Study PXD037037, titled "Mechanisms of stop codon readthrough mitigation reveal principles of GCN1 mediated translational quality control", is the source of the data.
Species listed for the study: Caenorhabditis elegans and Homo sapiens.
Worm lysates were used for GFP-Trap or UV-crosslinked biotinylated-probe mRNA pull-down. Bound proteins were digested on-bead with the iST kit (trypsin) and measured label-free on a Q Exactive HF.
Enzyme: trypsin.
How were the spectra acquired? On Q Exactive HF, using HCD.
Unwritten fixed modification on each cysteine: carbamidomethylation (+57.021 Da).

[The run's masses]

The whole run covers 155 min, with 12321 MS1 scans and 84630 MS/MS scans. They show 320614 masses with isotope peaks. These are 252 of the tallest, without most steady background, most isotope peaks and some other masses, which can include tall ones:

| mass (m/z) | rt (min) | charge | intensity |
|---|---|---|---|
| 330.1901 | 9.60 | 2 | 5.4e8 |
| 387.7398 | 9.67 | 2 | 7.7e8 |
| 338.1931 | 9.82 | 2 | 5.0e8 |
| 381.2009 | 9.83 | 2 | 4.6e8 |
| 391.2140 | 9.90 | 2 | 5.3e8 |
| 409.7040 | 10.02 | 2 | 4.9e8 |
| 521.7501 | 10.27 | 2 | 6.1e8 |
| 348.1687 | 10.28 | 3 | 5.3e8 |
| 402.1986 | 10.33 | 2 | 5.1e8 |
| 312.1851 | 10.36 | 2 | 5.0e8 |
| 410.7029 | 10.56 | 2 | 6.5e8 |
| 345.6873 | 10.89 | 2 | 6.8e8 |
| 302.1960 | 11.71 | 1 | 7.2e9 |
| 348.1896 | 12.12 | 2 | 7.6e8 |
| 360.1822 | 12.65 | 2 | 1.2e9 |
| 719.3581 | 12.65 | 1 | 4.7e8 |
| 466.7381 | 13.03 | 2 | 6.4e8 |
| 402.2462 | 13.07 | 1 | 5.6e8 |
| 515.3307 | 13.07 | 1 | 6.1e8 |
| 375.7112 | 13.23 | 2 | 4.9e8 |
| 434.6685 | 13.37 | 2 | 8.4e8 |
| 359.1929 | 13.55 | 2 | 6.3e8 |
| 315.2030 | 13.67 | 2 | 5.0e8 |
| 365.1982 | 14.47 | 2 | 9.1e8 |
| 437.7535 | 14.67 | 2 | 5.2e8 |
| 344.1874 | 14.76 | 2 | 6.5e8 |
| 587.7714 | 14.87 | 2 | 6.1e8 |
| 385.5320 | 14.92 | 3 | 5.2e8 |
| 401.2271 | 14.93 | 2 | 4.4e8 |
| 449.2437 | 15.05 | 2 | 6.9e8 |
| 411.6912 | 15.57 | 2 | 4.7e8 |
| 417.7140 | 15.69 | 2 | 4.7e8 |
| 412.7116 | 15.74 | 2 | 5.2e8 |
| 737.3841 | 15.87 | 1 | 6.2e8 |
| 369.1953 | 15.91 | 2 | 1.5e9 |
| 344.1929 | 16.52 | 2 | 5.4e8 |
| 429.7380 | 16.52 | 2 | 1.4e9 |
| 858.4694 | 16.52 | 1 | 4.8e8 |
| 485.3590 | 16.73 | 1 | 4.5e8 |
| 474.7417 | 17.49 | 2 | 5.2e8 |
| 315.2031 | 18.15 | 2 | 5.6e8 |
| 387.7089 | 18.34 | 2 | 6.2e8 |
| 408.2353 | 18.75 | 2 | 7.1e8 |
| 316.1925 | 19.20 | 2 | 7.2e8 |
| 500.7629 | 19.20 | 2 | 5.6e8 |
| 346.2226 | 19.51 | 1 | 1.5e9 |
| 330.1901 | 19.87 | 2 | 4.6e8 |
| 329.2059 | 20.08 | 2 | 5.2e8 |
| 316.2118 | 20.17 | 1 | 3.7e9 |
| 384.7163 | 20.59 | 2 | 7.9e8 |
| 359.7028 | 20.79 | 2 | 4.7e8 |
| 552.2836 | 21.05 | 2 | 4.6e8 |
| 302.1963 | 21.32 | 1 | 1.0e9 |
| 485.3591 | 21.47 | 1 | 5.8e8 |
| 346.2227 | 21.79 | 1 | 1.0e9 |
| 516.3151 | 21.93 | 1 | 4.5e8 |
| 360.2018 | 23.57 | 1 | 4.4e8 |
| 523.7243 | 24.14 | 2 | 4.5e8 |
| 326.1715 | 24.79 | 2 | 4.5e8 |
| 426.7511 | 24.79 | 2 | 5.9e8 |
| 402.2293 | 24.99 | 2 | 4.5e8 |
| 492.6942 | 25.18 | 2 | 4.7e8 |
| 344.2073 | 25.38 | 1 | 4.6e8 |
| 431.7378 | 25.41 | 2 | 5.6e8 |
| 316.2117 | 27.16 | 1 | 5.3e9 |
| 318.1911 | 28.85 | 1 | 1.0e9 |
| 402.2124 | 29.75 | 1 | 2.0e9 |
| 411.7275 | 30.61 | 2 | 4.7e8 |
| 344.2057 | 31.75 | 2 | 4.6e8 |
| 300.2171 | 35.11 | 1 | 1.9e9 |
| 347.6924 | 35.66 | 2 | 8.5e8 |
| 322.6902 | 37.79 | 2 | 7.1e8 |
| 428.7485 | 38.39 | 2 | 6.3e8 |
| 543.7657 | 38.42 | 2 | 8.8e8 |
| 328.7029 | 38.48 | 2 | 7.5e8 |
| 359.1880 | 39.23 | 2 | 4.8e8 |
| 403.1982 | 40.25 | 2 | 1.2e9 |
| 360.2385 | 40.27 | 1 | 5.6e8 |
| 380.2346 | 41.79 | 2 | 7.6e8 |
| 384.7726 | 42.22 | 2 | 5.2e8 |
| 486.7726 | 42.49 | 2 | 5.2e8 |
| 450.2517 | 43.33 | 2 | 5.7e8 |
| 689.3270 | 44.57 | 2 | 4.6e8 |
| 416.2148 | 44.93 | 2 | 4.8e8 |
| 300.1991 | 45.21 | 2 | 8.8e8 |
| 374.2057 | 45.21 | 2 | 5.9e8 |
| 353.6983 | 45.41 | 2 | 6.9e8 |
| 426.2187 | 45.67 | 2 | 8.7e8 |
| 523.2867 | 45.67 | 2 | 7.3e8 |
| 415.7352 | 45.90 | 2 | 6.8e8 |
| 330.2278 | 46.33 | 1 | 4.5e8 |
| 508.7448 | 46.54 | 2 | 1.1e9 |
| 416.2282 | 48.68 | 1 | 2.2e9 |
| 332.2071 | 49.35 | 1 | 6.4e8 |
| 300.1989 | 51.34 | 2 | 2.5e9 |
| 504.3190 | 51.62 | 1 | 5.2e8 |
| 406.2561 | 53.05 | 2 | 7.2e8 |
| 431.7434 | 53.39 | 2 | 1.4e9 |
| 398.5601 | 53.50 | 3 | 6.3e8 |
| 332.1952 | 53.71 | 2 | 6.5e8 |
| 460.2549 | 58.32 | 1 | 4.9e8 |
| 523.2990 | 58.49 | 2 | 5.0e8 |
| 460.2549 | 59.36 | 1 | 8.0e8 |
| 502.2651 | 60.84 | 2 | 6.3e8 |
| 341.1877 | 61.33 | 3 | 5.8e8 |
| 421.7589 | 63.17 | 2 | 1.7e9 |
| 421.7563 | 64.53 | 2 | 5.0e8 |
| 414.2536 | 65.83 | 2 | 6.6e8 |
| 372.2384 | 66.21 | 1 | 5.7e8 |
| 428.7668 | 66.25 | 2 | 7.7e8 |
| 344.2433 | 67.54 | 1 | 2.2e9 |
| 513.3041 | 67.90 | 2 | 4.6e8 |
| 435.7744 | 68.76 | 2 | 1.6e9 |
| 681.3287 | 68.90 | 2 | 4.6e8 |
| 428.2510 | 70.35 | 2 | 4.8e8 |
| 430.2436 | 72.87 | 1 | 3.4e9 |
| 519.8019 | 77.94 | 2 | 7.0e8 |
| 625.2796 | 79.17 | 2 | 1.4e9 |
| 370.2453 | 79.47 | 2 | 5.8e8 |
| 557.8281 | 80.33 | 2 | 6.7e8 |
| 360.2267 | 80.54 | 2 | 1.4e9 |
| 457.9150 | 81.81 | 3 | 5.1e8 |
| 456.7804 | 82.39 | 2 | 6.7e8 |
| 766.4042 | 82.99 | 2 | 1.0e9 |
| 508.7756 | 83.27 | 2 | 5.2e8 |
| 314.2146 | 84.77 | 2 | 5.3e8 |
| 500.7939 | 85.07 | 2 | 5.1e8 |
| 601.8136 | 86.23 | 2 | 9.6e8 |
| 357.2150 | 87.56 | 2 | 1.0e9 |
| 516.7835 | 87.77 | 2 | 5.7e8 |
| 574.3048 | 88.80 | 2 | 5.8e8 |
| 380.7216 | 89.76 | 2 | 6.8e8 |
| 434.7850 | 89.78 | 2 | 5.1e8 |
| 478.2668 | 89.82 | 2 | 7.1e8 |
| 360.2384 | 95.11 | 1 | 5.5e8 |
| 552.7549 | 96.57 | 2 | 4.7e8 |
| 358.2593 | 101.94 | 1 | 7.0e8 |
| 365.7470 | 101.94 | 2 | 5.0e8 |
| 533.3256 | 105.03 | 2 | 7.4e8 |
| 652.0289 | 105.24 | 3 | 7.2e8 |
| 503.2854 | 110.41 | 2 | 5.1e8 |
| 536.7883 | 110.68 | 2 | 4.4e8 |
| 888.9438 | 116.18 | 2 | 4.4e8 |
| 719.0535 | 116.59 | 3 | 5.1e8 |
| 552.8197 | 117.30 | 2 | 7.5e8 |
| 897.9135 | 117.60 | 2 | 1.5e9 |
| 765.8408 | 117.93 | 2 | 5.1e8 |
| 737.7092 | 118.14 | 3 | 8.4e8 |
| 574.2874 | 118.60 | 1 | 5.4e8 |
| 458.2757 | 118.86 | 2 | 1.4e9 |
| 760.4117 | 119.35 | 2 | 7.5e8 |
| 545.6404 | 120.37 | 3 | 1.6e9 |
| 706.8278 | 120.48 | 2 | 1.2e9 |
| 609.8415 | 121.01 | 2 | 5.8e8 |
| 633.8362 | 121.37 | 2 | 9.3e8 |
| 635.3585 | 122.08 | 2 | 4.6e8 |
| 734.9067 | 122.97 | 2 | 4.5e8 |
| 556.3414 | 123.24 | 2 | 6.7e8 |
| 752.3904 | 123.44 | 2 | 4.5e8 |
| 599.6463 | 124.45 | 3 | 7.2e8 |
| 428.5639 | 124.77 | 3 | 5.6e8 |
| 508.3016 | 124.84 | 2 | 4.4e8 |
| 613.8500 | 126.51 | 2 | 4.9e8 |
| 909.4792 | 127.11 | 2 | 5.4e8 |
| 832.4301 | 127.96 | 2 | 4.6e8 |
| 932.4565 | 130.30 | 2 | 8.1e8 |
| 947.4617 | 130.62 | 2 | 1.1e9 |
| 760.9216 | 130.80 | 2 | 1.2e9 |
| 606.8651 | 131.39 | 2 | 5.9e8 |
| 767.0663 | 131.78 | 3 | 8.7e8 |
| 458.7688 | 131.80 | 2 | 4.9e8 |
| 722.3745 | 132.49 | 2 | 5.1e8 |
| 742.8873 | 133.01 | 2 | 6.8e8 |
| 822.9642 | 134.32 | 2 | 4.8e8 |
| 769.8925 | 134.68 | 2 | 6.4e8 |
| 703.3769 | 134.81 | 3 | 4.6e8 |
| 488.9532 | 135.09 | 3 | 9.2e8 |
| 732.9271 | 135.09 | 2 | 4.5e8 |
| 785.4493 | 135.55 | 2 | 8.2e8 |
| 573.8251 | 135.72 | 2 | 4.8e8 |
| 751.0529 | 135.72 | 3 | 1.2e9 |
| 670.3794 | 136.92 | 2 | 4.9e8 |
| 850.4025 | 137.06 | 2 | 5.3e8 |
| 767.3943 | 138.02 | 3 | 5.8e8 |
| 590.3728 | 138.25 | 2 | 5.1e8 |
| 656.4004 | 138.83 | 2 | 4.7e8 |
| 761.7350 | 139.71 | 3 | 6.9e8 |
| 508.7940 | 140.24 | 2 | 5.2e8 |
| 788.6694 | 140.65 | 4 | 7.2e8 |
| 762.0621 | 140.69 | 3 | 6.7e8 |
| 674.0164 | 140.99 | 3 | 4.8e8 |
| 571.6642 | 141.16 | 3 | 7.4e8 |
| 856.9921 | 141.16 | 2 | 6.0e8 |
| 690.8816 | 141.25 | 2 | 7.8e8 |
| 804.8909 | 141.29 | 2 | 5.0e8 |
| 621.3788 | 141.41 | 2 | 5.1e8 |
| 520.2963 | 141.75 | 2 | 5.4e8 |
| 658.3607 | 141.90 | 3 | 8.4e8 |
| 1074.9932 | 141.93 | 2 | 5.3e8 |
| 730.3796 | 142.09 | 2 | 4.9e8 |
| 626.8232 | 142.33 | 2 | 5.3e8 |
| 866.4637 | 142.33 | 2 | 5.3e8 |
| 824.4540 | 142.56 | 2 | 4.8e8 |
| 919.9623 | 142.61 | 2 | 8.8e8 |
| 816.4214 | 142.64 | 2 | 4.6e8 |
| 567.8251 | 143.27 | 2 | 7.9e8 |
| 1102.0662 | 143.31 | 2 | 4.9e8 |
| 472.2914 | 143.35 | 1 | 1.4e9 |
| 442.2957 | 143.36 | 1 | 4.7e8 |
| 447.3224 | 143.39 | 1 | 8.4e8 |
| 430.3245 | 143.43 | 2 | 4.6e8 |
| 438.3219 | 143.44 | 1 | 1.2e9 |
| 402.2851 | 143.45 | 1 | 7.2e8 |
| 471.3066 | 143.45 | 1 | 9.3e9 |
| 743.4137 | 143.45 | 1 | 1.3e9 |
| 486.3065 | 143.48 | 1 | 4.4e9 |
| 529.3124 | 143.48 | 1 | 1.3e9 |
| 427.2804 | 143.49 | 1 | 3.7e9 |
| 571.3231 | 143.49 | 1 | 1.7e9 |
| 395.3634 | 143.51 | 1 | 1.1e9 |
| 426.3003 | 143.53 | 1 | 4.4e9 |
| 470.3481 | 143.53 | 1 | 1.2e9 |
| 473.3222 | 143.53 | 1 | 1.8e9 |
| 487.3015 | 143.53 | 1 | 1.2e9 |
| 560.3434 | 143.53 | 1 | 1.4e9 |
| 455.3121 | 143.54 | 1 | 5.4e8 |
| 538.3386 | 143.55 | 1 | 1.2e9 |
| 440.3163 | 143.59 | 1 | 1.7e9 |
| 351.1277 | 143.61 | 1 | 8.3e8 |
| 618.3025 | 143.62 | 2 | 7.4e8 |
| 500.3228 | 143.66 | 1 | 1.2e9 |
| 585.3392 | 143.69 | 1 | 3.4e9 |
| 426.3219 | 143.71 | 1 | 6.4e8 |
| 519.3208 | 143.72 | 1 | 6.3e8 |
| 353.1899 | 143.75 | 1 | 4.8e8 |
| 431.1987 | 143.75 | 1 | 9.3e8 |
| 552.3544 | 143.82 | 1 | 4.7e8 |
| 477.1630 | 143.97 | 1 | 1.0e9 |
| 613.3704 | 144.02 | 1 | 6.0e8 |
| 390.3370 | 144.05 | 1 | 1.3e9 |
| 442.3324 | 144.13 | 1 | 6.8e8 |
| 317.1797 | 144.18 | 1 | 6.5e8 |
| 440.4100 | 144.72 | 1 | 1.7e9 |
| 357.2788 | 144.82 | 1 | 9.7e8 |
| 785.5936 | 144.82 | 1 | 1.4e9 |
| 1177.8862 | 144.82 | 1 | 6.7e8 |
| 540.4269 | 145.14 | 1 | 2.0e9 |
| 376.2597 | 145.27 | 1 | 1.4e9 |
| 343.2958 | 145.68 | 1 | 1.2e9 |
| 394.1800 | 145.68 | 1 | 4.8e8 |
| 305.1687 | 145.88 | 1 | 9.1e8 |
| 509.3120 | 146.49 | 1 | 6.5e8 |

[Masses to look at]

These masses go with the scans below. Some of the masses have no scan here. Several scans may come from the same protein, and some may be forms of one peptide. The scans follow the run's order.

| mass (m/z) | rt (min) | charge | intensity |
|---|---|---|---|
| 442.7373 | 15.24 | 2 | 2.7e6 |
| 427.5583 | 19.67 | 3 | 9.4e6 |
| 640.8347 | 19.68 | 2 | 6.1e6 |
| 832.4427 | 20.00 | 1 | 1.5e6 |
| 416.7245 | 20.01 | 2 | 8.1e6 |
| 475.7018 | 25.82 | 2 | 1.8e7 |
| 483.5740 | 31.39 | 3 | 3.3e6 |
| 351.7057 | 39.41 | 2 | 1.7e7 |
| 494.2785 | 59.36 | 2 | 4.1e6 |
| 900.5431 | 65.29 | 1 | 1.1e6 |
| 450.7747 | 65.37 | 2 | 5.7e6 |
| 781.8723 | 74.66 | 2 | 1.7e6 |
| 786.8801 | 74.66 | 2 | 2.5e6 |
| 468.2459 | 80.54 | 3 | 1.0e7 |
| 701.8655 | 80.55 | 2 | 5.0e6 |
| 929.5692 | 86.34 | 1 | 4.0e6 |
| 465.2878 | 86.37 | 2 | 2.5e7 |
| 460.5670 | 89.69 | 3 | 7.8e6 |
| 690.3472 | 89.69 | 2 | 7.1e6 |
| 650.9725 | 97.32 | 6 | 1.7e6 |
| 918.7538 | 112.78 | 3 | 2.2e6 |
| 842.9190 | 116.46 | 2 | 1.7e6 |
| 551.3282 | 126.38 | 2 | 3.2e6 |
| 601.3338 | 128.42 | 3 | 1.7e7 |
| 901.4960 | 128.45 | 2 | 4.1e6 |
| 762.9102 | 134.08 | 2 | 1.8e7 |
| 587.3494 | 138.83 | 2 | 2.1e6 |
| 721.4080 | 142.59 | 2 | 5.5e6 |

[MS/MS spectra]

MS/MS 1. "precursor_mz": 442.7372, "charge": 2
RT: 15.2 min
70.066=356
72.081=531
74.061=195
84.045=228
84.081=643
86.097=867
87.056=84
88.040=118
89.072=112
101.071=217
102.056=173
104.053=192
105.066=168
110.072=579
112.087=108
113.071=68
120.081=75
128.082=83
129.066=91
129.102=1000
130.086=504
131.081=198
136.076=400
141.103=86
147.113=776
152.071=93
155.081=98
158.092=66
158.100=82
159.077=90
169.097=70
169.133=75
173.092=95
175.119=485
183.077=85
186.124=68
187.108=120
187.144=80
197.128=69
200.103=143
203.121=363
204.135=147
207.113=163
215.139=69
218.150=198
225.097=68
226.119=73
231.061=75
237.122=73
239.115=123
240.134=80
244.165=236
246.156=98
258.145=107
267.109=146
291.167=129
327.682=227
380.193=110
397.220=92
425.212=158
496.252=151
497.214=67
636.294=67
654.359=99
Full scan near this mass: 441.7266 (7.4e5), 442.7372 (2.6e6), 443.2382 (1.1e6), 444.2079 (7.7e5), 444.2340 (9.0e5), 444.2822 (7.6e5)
Hits:
  MVHEIQK, 0.80
Peak labels:
- 72.081: imm V
- 84.045: imm E-H2O
- 84.081: imm K-NH3
- 86.097: imm L/I
- 101.071: imm Q
- 102.056: imm E
- 104.053: imm M
- 110.072: imm H
- 129.102: y1-H2O
- 130.086: y1-NH3
- 147.113: y1
- 203.121: a2
- 258.145: y2-NH3
- 327.682: y5(2+)
- 380.193: internal HEI
- 497.214: b4
- 654.359: y5

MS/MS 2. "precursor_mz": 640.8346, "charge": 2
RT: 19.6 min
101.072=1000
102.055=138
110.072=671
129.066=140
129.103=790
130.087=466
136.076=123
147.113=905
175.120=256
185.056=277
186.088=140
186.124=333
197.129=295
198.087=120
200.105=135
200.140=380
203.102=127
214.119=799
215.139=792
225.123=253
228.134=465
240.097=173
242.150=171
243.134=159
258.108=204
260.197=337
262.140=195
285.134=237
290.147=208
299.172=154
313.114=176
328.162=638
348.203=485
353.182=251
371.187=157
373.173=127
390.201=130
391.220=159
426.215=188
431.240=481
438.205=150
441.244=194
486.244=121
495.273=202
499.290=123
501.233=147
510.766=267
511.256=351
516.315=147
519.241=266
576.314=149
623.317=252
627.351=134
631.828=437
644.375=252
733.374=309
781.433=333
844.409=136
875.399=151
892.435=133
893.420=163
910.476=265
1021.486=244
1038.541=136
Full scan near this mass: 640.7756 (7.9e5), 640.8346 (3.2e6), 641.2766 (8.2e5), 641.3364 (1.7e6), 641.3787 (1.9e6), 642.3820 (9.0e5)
Hits:
  ELQEHQQQLK, 0.99
Peak labels:
- 101.072: imm Q
- 102.055: a1
- 110.072: imm H
- 129.103: y1-H2O
- 130.087: y1-NH3
- 147.113: y1
- 215.139: a2
- 225.123: b2-H2O
- 240.097: internal QE-H2O
- 242.150: internal LQ
- 243.134: b2
- 258.108: internal QE
- 260.197: y2
- 353.182: b3-H2O
- 391.220: y6(2+)
- 438.205: b7-H2O(2+)
- 499.290: y4-NH3
- 510.766: y8-H2O(2+)
- 511.256: y8-NH3(2+)
- 516.315: y4
- 576.314: y9(2+)
- 627.351: y5-NH3
- 631.828: prec-H2O(2+)
- 644.375: y5
- 781.433: y6
- 875.399: b7-H2O
- 893.420: b7
- 910.476: y7
- 1038.541: y8

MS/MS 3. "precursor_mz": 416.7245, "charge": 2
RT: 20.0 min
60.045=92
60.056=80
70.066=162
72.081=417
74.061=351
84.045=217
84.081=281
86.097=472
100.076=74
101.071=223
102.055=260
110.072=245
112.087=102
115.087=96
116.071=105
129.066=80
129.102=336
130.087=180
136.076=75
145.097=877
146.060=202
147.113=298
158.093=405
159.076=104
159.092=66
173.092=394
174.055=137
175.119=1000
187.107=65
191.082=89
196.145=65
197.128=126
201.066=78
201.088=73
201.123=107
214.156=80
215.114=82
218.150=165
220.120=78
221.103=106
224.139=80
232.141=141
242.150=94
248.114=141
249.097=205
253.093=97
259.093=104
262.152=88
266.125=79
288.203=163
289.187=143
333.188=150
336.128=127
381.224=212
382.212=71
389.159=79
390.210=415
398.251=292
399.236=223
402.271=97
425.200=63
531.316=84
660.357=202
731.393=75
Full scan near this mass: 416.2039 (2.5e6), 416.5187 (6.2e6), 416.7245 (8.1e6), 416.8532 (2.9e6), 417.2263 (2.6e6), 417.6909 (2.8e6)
Hits:
  TAEELAAK, 0.99
Peak labels:
- 74.061: a1
- 84.045: imm E-H2O
- 84.081: imm K-NH3
- 86.097: imm L/I
- 102.055: imm E
- 129.102: y1-H2O
- 130.087: y1-NH3
- 145.097: a2
- 147.113: y1
- 173.092: b2
- 201.123: y2-NH3
- 218.150: y2
- 289.187: y3
- 402.271: y4
- 531.316: y5
- 660.357: y6
- 731.393: y7

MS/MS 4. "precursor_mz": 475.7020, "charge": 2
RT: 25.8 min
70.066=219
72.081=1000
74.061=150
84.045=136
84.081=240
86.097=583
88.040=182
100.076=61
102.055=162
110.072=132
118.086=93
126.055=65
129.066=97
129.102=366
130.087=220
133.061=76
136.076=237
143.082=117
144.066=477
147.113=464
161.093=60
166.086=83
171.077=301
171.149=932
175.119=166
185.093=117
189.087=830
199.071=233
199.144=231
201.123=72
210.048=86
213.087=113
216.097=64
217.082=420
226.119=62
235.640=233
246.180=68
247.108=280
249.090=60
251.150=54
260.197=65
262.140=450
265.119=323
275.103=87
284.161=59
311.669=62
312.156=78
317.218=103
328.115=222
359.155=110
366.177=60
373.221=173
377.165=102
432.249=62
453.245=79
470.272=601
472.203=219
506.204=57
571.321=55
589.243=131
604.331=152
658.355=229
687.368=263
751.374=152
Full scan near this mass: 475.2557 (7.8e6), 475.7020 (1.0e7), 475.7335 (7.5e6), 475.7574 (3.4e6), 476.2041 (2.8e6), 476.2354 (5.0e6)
Hits: none found

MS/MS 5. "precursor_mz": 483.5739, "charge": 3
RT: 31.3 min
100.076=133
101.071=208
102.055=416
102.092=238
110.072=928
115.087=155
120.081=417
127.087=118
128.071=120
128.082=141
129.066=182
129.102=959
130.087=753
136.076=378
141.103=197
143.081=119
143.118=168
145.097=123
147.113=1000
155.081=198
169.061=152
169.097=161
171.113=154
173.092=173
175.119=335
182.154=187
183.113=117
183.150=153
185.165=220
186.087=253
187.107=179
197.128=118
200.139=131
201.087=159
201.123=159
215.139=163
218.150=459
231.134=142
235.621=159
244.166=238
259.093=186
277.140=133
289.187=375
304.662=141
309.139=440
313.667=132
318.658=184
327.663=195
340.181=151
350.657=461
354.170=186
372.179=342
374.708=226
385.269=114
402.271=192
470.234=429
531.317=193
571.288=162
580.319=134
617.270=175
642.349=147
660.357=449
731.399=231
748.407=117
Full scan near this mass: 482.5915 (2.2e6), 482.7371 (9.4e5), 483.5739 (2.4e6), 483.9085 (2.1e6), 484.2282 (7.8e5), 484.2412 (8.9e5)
Compared with scan 3, this peptide measures about 616.27 Da heavier. Recurring here: that scan's y1, y2, y3, y4, y5, y6 and y7.
Hits:
  PRSEM[Oxidation]TAEELAAK, 0.99
Peak labels:
- 102.055: imm E
- 129.102: y1-H2O
- 130.087: y1-NH3
- 145.097: y3(2+)
- 147.113: y1
- 200.139: y2-H2O
- 201.123: y2-NH3
- 218.150: y2
- 235.621: b4(2+)
- 289.187: y3
- 309.139: b5(2+)
- 350.657: b6-H2O(2+)
- 372.179: internal EEL
- 402.271: y4
- 470.234: b4
- 531.317: y5
- 617.270: b5
- 642.349: y6-H2O
- 660.357: y6
- 731.399: y7

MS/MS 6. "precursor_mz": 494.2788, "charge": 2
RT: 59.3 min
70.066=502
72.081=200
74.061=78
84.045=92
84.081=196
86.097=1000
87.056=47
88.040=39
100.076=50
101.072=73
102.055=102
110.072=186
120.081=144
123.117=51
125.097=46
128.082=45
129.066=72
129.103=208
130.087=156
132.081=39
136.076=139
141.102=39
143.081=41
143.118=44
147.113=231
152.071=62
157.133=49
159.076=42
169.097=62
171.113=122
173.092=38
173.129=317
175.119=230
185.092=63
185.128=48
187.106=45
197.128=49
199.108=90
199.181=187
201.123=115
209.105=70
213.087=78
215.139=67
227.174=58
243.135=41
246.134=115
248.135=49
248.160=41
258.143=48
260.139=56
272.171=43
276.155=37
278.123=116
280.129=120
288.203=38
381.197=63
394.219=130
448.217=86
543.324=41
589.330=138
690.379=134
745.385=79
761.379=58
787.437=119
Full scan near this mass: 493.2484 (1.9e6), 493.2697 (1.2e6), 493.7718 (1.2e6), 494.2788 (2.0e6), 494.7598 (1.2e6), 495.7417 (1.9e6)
Hits: none found

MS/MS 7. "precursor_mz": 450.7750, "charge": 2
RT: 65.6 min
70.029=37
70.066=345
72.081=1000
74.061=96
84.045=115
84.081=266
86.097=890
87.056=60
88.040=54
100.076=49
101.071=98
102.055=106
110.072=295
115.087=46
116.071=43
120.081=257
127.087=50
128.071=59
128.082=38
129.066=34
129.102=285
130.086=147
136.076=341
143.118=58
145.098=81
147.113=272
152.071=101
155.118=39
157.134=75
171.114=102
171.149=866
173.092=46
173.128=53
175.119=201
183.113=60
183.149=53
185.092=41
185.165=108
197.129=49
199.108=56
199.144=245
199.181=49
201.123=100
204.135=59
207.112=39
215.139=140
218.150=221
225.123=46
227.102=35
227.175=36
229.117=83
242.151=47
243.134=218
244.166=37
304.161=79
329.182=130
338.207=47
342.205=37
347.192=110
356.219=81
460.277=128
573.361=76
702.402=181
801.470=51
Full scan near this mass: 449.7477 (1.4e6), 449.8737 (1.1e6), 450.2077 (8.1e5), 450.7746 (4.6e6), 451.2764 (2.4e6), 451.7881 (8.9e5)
Hits:
  VVEIIEAK, 0.99
Peak labels:
- 72.081: imm V
- 84.045: imm E-H2O
- 84.081: imm K-NH3
- 86.097: imm L/I
- 102.055: imm E
- 129.102: y1-H2O
- 130.086: y1-NH3
- 147.113: y1
- 171.149: a2
- 199.144: b2
- 199.181: internal II-CO
- 201.123: y2-NH3
- 215.139: internal EI-CO
- 218.150: y2
- 225.123: internal EI-H2O
- 227.175: internal II
- 229.117: internal VE
- 243.134: internal EI
- 329.182: y3-H2O
- 338.207: internal EII-H2O
- 342.205: internal VEI
- 347.192: y3
- 356.219: internal EII
- 460.277: y4
- 573.361: y5
- 702.402: y6
- 801.470: y7

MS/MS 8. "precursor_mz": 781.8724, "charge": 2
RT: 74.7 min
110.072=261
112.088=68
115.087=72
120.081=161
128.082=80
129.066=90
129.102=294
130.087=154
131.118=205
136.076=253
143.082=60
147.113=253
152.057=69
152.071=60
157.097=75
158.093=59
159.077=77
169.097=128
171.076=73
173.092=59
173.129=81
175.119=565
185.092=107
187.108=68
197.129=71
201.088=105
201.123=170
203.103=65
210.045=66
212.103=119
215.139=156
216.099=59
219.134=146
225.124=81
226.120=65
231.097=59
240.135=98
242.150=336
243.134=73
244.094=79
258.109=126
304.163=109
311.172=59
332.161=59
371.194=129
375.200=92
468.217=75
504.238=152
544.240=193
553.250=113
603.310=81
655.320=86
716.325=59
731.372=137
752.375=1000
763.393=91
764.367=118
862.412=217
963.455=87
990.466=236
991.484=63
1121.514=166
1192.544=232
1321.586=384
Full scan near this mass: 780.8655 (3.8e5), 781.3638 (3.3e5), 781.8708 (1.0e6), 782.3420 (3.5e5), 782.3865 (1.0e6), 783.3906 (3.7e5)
Hits:
  IQEAMQMQVEAER, 0.99
Peak labels:
- 112.088: imm R-NH3
- 158.093: y1-NH3
- 175.119: y1
- 225.124: b2-NH3
- 242.150: b2
- 304.163: y2
- 371.194: b3
- 375.200: y3
- 504.238: y4
- 603.310: y5
- 716.325: y12-H2O(2+)
- 731.372: y6
- 862.412: y7
- 990.466: y8
- 1121.514: y9
- 1192.544: y10
- 1321.586: y11

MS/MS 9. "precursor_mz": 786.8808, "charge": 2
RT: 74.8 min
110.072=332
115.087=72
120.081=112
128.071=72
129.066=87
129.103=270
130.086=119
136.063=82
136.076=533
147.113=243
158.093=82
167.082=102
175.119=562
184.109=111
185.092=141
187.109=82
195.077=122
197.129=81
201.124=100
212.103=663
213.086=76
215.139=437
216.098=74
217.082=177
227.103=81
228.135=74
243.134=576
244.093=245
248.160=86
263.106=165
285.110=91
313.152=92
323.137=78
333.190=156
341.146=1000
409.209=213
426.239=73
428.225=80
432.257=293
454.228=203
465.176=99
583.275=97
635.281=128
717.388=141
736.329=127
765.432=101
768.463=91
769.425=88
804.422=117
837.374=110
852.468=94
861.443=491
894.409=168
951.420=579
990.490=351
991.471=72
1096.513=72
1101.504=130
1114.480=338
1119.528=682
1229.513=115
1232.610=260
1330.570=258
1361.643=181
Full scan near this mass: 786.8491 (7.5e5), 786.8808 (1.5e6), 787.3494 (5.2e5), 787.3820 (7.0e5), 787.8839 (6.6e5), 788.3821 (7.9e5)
Hits:
  PNEIEEGSGLDVASR, 0.99
Peak labels:
- 158.093: y1-NH3
- 175.119: y1
- 184.109: a2
- 195.077: b2-NH3
- 212.103: b2
- 215.139: internal EI-CO
- 216.098: internal NE-CO
- 243.134: internal EI
- 244.093: internal NE
- 313.152: a3
- 323.137: b3-H2O
- 333.190: y3
- 341.146: b3
- 432.257: y4
- 454.228: b4
- 583.275: b5
- 717.388: y7
- 804.422: y8
- 861.443: y9
- 990.490: y10
- 1119.528: y11
- 1232.610: y12
- 1361.643: y13

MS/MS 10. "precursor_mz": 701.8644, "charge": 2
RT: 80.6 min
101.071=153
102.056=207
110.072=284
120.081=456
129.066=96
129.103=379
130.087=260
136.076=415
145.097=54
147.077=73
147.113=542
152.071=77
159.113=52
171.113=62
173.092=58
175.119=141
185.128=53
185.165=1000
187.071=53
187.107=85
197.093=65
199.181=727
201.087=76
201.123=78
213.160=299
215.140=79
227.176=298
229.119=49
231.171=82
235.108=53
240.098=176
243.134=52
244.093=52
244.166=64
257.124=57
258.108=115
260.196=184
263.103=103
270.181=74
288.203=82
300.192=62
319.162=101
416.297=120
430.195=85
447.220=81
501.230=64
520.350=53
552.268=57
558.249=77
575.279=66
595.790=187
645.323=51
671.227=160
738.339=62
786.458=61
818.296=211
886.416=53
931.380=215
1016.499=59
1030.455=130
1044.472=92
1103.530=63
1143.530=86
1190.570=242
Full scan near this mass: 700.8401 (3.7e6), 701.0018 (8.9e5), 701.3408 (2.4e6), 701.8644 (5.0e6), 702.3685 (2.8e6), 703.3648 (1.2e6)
Hits:
  LVSSDDHEFIIK, 0.99
Peak labels:
- 102.056: imm E
- 110.072: imm H
- 120.081: imm F
- 129.103: y1-H2O
- 130.087: y1-NH3
- 147.113: y1
- 159.113: internal VS-CO
- 185.165: a2
- 187.107: internal VS
- 199.181: internal II-CO
- 213.160: b2
- 227.176: internal II
- 260.196: y2
- 300.192: b3
- 520.350: y4
- 552.268: y9(2+)
- 595.790: y10(2+)
- 645.323: y11(2+)
- 786.458: y6
- 1016.499: y8
- 1030.455: b9
- 1103.530: y9
- 1143.530: b10
- 1190.570: y10

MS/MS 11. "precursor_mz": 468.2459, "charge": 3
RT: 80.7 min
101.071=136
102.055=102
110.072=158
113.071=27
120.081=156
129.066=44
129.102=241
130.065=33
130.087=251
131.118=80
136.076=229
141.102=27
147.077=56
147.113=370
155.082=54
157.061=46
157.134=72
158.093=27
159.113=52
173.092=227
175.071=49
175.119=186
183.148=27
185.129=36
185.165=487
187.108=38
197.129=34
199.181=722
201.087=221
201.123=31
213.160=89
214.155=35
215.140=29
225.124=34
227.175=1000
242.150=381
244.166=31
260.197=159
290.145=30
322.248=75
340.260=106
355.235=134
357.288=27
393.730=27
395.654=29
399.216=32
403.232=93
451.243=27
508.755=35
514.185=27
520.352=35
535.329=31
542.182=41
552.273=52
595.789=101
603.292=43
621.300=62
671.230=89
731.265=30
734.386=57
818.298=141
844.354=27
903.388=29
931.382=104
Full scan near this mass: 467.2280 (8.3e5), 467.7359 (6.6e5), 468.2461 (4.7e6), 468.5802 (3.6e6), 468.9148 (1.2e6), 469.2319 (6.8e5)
Same neutral mass as scan 10, in a different charge state and at about the same time. Shared peaks include that scan's b2, y1, y2, y4, y9(2+) and y10(2+).
Hits:
  LVSSDDHEFIIK, 0.99
Peak labels:
- 102.055: imm E
- 110.072: imm H
- 120.081: imm F
- 129.102: y1-H2O
- 130.087: y1-NH3
- 147.113: y1
- 185.165: a2
- 213.160: b2
- 260.197: y2
- 393.730: y6(2+)
- 451.243: y7(2+)
- 508.755: y8(2+)
- 520.352: y4
- 552.273: y9(2+)
- 595.789: y10(2+)

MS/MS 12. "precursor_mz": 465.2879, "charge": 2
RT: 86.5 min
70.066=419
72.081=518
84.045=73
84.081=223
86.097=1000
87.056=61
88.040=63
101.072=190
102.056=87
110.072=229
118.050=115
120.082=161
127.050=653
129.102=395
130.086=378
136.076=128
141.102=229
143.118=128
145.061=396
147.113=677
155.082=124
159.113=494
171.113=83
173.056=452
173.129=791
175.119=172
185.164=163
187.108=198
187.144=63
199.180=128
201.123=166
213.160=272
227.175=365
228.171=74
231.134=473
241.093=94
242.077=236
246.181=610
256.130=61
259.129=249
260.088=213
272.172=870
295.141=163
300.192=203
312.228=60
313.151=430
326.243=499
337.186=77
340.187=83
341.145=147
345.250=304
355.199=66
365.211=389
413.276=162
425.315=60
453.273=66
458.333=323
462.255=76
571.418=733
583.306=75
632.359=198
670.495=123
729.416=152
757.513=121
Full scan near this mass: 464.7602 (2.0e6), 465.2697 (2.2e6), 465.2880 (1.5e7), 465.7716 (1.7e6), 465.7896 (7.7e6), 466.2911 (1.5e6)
Hits:
  GDSVILVVK, 0.99
Peak labels:
- 72.081: imm V
- 84.081: imm K-NH3
- 86.097: imm L/I
- 88.040: imm D
- 129.102: y1-H2O
- 130.086: y1-NH3
- 145.061: a2
- 147.113: y1
- 173.056: b2
- 228.171: y2-H2O
- 242.077: b3-H2O
- 246.181: y2
- 260.088: b3
- 300.192: internal SVI
- 312.228: internal LVV
- 326.243: internal VIL
- 341.145: b4-H2O
- 345.250: y3
- 413.276: internal SVIL
- 425.315: internal VILV
- 458.333: y4
- 571.418: y5
- 757.513: y7

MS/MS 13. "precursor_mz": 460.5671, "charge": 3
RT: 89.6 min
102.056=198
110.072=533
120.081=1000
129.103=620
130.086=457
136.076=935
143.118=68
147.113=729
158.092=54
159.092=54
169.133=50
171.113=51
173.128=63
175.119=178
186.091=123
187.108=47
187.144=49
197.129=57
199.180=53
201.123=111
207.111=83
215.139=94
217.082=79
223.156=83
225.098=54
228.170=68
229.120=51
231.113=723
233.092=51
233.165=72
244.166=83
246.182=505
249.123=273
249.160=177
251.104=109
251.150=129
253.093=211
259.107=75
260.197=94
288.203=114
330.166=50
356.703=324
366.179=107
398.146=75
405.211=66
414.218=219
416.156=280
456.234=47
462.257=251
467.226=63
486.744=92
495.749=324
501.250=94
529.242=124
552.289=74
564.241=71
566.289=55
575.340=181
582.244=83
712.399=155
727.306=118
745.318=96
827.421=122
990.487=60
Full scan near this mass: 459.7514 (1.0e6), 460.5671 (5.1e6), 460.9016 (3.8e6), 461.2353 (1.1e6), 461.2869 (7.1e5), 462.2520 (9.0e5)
Hits:
  EFIYDHISEVK, 0.99
Peak labels:
- 102.056: a1
- 110.072: imm H
- 120.081: imm F
- 129.103: y1-H2O
- 130.086: y1-NH3
- 136.076: imm Y
- 147.113: y1
- 173.128: internal IS-CO
- 201.123: internal IS
- 217.082: internal SE
- 223.156: internal HI-CO
- 225.098: internal DH-CO
- 228.170: y2-H2O
- 229.120: internal EV
- 246.182: y2
- 249.123: a2
- 251.150: internal HI
- 253.093: internal DH
- 259.107: b2-H2O
- 330.166: internal ISE
- 356.703: y6(2+)
- 366.179: internal DHI
- 405.211: y7-H2O(2+)
- 414.218: y7(2+)
- 416.156: internal YDH
- 462.257: y4
- 467.226: internal HISE
- 486.744: y8-H2O(2+)
- 495.749: y8(2+)
- 529.242: internal IYDH
- 552.289: y9(2+)
- 575.340: y5
- 712.399: y6
- 827.421: y7
- 990.487: y8

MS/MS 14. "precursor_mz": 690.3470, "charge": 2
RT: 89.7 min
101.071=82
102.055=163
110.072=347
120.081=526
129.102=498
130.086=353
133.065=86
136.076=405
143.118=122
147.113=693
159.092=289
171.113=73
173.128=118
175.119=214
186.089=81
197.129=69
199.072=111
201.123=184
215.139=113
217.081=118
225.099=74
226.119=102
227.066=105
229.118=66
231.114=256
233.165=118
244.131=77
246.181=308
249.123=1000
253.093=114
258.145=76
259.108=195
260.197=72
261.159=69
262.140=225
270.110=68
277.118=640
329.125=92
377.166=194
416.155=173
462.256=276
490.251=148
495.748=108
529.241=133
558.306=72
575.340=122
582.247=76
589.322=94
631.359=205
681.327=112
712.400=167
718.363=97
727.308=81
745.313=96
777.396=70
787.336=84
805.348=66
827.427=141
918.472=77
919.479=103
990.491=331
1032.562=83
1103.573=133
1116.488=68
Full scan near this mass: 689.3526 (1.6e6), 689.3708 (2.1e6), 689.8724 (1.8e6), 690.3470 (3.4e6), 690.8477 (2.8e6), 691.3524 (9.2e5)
Same neutral mass as scan 13, in a different charge state and at about the same time. Recurring here: scan 13's y1, y2, y4, y5, y6, y7, y8 and y8(2+).
Hits:
  EFIYDHISEVK, 0.99
Peak labels:
- 102.055: a1
- 110.072: imm H
- 120.081: imm F
- 129.102: y1-H2O
- 130.086: y1-NH3
- 136.076: imm Y
- 147.113: y1
- 173.128: internal IS-CO
- 199.072: internal SE-H2O
- 201.123: internal IS
- 217.081: internal SE
- 225.099: internal DH-CO
- 229.118: internal EV
- 233.165: internal FI-CO
- 246.181: y2
- 249.123: a2
- 253.093: internal DH
- 259.108: b2-H2O
- 261.159: internal FI
- 277.118: b2
- 416.155: internal YDH
- 462.256: y4
- 495.748: y8(2+)
- 529.241: internal IYDH
- 575.340: y5
- 712.400: y6
- 787.336: b6-H2O
- 805.348: b6
- 827.427: y7
- 990.491: y8
- 1103.573: y9

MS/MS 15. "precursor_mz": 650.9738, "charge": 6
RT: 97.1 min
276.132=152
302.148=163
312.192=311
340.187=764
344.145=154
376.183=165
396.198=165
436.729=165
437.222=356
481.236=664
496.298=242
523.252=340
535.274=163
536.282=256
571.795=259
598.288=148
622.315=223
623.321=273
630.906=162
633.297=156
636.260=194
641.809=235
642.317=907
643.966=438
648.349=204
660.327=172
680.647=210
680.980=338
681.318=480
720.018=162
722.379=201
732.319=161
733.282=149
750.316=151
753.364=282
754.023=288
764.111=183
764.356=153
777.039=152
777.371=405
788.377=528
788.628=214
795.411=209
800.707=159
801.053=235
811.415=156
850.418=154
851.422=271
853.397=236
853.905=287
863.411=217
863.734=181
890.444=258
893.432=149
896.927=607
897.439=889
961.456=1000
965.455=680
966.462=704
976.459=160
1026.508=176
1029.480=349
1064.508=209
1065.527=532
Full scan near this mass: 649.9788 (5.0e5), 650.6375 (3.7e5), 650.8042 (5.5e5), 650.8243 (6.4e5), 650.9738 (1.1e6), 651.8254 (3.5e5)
Hits:
  TADSNFNPPGFYSTAATVQHSAEADRSADQHEHLAR at M+2, 0.90
Peak labels:
- 302.148: internal PGF
- 436.729: y7-H2O(2+)
- 437.222: y7-NH3(2+)
- 496.298: y4
- 598.288: y16(3+)
- 636.260: b6
- 643.966: y17(3+)
- 660.327: y11(2+)
- 733.282: b7-NH3
- 750.316: b7
- 753.364: y13(2+)
- 777.039: y21(3+)
- 777.371: y21(3+) 13C
- 800.707: y22(3+)
- 853.397: y15(2+)
- 853.905: y15(2+) 13C
- 863.411: y24(3+)
- 890.444: y7
- 896.927: y16(2+)
- 965.455: y17(2+)
- 1029.480: y18(2+)

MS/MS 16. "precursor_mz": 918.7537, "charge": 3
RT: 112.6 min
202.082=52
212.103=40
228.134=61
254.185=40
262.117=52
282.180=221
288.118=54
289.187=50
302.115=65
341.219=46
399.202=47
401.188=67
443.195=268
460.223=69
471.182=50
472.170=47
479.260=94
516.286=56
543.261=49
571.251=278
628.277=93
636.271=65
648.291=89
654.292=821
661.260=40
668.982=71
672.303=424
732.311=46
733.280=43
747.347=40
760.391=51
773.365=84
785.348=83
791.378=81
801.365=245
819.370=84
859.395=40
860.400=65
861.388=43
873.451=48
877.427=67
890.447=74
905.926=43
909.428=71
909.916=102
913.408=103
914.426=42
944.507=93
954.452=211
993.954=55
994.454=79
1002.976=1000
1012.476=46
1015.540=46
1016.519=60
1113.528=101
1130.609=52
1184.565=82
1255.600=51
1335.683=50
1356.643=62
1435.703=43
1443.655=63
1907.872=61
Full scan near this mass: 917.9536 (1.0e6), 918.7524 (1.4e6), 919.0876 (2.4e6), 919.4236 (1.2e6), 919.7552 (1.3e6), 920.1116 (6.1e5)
Hits:
  TADSNFNPPGFYSTAATVQHSAEADR, 0.99
Peak labels:
- 288.118: b3
- 399.202: internal PPGF
- 471.182: b5-H2O
- 472.170: b5-NH3
- 543.261: y5-H2O
- 636.271: b6
- 648.291: y6
- 733.280: b7-NH3
- 785.348: y7
- 861.388: y24(3+)
- 877.427: y16(2+)
- 905.926: y17(2+)
- 913.408: y8
- 954.452: y18(2+)
- 993.954: y19-H2O(2+)
- 994.454: y9-H2O
- 1002.976: y19(2+)
- 1012.476: y9
- 1113.528: y10
- 1184.565: y11
- 1255.600: y12
- 1356.643: y13
- 1443.655: y14
- 1907.872: y18

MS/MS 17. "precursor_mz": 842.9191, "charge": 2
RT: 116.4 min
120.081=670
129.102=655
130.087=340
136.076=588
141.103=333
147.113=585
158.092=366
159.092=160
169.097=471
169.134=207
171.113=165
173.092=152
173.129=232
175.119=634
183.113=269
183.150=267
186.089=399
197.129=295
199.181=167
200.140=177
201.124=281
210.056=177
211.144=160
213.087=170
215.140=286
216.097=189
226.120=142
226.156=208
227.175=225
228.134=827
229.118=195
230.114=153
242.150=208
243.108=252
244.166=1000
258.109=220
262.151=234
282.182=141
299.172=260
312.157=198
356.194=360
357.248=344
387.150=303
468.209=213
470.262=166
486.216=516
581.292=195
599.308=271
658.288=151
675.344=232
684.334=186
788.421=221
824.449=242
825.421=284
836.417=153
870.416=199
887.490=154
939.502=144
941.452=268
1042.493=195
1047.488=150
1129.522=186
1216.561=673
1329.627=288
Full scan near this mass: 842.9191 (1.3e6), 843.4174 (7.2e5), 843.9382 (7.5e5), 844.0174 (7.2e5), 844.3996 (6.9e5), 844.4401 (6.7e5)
Hits:
  INQLSSTAFNAFESR, 0.99
Peak labels:
- 120.081: imm F
- 158.092: y1-NH3
- 175.119: y1
- 200.140: a2
- 228.134: b2
- 262.151: y2
- 356.194: b3
- 870.416: y7
- 941.452: y8
- 1042.493: y9
- 1129.522: y10
- 1216.561: y11
- 1329.627: y12

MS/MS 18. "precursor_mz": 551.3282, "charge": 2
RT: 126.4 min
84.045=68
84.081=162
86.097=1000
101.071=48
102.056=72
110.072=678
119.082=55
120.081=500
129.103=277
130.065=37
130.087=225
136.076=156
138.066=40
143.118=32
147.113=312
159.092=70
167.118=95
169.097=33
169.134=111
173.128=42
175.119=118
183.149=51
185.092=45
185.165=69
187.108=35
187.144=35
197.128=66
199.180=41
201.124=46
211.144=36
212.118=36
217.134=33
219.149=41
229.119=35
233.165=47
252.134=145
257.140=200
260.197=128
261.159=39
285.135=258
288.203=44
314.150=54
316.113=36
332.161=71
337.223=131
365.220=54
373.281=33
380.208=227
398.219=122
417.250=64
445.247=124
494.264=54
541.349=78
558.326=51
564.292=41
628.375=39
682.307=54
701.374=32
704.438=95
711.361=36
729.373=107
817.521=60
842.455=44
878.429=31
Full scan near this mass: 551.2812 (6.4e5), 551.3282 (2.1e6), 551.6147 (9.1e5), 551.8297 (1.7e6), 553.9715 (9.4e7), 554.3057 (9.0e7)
Hits:
  HFLPSFILK, 0.99
Peak labels:
- 84.081: imm K-NH3
- 86.097: imm L/I
- 110.072: imm H
- 120.081: imm F
- 129.103: y1-H2O
- 130.087: y1-NH3
- 147.113: y1
- 183.149: internal LP-CO
- 185.092: internal PS
- 211.144: internal LP
- 233.165: internal FL-CO
- 257.140: a2
- 260.197: y2
- 261.159: internal FL
- 285.135: b2
- 314.150: internal PSF-H2O
- 332.161: internal PSF
- 373.281: y3
- 380.208: b3-H2O
- 398.219: b3
- 445.247: internal FLPS
- 558.326: internal PSFIL
- 564.292: b5-H2O
- 701.374: a6
- 704.438: y6
- 711.361: b6-H2O
- 729.373: b6
- 817.521: y7
- 842.455: b7

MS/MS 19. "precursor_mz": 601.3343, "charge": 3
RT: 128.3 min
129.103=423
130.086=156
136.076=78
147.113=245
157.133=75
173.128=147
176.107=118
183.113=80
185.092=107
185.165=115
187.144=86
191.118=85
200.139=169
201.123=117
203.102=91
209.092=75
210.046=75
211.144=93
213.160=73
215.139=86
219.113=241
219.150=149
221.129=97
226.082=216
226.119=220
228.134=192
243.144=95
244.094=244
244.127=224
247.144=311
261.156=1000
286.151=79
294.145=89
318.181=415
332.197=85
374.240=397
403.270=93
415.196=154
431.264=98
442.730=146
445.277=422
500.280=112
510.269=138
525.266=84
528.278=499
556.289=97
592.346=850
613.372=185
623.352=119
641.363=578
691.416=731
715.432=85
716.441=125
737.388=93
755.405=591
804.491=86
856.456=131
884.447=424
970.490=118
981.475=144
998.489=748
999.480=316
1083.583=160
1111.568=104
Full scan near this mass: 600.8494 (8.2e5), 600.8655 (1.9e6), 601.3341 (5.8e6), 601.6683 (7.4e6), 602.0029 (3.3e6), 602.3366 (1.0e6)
Hits:
  ERELLNENIVFAINK, 0.99
Peak labels:
- 129.103: y1-H2O
- 130.086: y1-NH3
- 147.113: y1
- 185.165: internal IV-CO
- 191.118: internal FA-CO
- 200.139: internal LN-CO
- 213.160: internal IV
- 219.113: internal FA
- 219.150: internal VF-CO
- 226.082: internal NE-H2O
- 228.134: internal LN
- 243.144: y2-H2O
- 244.094: internal NE
- 244.127: y2-NH3
- 247.144: internal VF
- 261.156: y2
- 286.151: b2
- 318.181: internal VFA
- 332.197: internal FAI
- 374.240: y3
- 415.196: b3
- 431.264: internal IVFA
- 442.730: b7(2+)
- 445.277: y4
- 500.280: a4
- 510.269: b4-H2O
- 528.278: b4
- 556.289: b9(2+)
- 592.346: y5
- 613.372: a5
- 623.352: b5-H2O
- 641.363: b5
- 691.416: y6
- 737.388: b6-H2O
- 755.405: b6
- 804.491: y7
- 856.456: a7
- 884.447: b7
- 970.490: a8
- 998.489: b8
- 1083.583: a9
- 1111.568: b9

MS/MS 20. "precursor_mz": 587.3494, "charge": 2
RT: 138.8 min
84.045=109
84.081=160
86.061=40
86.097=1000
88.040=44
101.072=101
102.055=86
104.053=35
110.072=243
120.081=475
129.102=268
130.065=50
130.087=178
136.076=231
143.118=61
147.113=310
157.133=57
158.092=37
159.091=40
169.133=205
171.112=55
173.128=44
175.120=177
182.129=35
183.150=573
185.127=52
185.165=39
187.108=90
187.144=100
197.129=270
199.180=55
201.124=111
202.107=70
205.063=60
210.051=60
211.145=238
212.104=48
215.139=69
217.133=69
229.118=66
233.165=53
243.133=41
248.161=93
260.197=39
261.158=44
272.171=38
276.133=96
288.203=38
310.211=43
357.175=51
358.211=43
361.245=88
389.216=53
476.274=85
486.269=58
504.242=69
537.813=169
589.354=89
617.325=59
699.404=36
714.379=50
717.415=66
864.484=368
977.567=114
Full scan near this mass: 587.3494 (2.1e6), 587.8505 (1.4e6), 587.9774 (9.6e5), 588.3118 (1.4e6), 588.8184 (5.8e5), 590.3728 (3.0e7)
Hits:
  VPIFQIDLTK, 0.99
Peak labels:
- 84.045: imm Q-NH3
- 84.081: imm K-NH3
- 86.097: imm L/I
- 88.040: imm D
- 101.072: imm Q
- 120.081: imm F
- 129.102: y1-H2O
- 130.087: y1-NH3
- 147.113: y1
- 169.133: a2
- 183.150: internal PI-CO
- 187.144: internal LT-CO
- 197.129: b2
- 201.124: internal ID-CO
- 211.145: internal PI
- 215.139: internal LT
- 229.118: internal ID
- 233.165: internal IF-CO
- 248.161: y2
- 261.158: internal IF
- 276.133: internal FQ
- 310.211: b3
- 357.175: internal QID
- 358.211: internal PIF
- 361.245: y3
- 389.216: internal IFQ
- 476.274: y4
- 486.269: internal PIFQ
- 504.242: internal FQID
- 537.813: y9(2+)
- 589.354: y5
- 699.404: y6-H2O
- 714.379: internal PIFQID
- 717.415: y6
- 864.484: y7
- 977.567: y8

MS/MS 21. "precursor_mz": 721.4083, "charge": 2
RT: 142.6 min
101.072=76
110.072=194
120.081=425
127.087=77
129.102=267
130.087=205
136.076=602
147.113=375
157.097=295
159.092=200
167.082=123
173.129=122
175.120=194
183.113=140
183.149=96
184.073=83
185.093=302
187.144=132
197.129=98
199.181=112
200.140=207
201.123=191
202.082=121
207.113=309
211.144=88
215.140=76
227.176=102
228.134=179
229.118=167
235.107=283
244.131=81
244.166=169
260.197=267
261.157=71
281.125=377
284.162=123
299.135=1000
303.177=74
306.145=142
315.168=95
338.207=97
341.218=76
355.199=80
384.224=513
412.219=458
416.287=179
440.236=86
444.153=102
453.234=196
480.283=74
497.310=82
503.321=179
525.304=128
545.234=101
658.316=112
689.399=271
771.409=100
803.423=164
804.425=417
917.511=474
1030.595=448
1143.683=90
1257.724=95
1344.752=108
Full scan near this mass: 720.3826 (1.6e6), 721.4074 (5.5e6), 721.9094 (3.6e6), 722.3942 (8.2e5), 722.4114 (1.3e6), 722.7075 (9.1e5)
Hits:
  PSNILLDWSGVIK, 0.99
Peak labels:
- 129.102: y1-H2O
- 130.087: y1-NH3
- 147.113: y1
- 157.097: a2
- 159.092: imm W
- 167.082: b2-H2O
- 184.073: internal SN-H2O
- 185.093: b2
- 199.181: internal IL-CO
- 200.140: internal NI-CO
- 201.123: internal LD-CO
- 202.082: internal SN
- 227.176: internal IL
- 228.134: internal NI
- 229.118: internal LD
- 244.131: internal SGV
- 260.197: y2
- 281.125: b3-H2O
- 299.135: b3
- 315.168: internal SNI
- 341.218: internal NIL
- 384.224: a4
- 412.219: b4
- 416.287: y4
- 497.310: a5
- 503.321: y5
- 525.304: b5
- 689.399: y6
- 804.425: y7
- 917.511: y8
- 1030.595: y9
- 1143.683: y10
- 1257.724: y11
- 1344.752: y12

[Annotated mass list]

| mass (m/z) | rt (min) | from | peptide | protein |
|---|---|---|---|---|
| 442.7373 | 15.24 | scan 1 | MVHEIQK (uncertain) | tin-44, if the peptide is right |
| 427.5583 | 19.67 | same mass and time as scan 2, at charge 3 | ELQEHQQQLK | tin-44 |
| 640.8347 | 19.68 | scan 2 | ELQEHQQQLK | tin-44 |
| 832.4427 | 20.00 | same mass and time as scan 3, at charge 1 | TAEELAAK | snr-4 |
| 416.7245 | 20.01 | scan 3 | TAEELAAK | snr-4 |
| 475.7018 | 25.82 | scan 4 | unlabelled | - |
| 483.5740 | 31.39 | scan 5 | PRSEM[Oxidation]TAEELAAK | snr-4 |
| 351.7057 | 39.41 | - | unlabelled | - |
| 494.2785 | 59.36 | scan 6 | unlabelled | - |
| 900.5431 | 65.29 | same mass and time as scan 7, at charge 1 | VVEIIEAK | sco-1 |
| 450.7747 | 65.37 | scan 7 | VVEIIEAK | sco-1 |
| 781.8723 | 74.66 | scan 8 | IQEAMQMQVEAER | stl-1 |
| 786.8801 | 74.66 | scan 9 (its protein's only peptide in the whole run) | PNEIEEGSGLDVASR | spin-4 (rests on one peptide) |
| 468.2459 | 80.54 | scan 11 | LVSSDDHEFIIK | elc-1 |
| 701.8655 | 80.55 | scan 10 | LVSSDDHEFIIK | elc-1 |
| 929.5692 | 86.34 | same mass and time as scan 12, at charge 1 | GDSVILVVK | snr-4 |
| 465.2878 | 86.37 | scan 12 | GDSVILVVK | snr-4 |
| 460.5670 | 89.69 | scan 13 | EFIYDHISEVK | haao-1 |
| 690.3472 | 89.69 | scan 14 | EFIYDHISEVK | haao-1 |
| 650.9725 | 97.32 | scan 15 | TADSNFNPPGFYSTAATVQHSAEADRSADQHEHLAR at M+2 | perm-3 |
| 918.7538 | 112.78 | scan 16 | TADSNFNPPGFYSTAATVQHSAEADR | perm-3 |
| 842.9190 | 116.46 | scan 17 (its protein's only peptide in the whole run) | INQLSSTAFNAFESR | lron-2 (rests on one peptide) |
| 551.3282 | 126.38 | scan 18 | HFLPSFILK | let-711 |
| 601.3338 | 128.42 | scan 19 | ERELLNENIVFAINK | stl-1 |
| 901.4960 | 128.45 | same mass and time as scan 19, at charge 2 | ERELLNENIVFAINK | stl-1 |
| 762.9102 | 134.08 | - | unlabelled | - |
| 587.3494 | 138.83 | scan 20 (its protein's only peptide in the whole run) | VPIFQIDLTK | ani-3 (rests on one peptide) |
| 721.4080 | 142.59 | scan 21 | PSNILLDWSGVIK | mek-1 |

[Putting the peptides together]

- Scans 3, 5 and 12: 3 peptides of Probable small nuclear ribonucleoprotein Sm D2 (snr-4, Q18786). These scans cover residues 7-19 and 103-111 of its 118 residues.
- Scans 8 and 19: 2 peptides of Stomatin-like protein stl-1 (stl-1, H2FLJ1). These scans cover residues 149-163 and 186-198 of its 324 residues.
- Scans 15 and 16: 2 peptides of ER membrane protein complex subunit 4 (perm-3, Q9N4N3). These scans cover residues 19-54 of its 174 residues.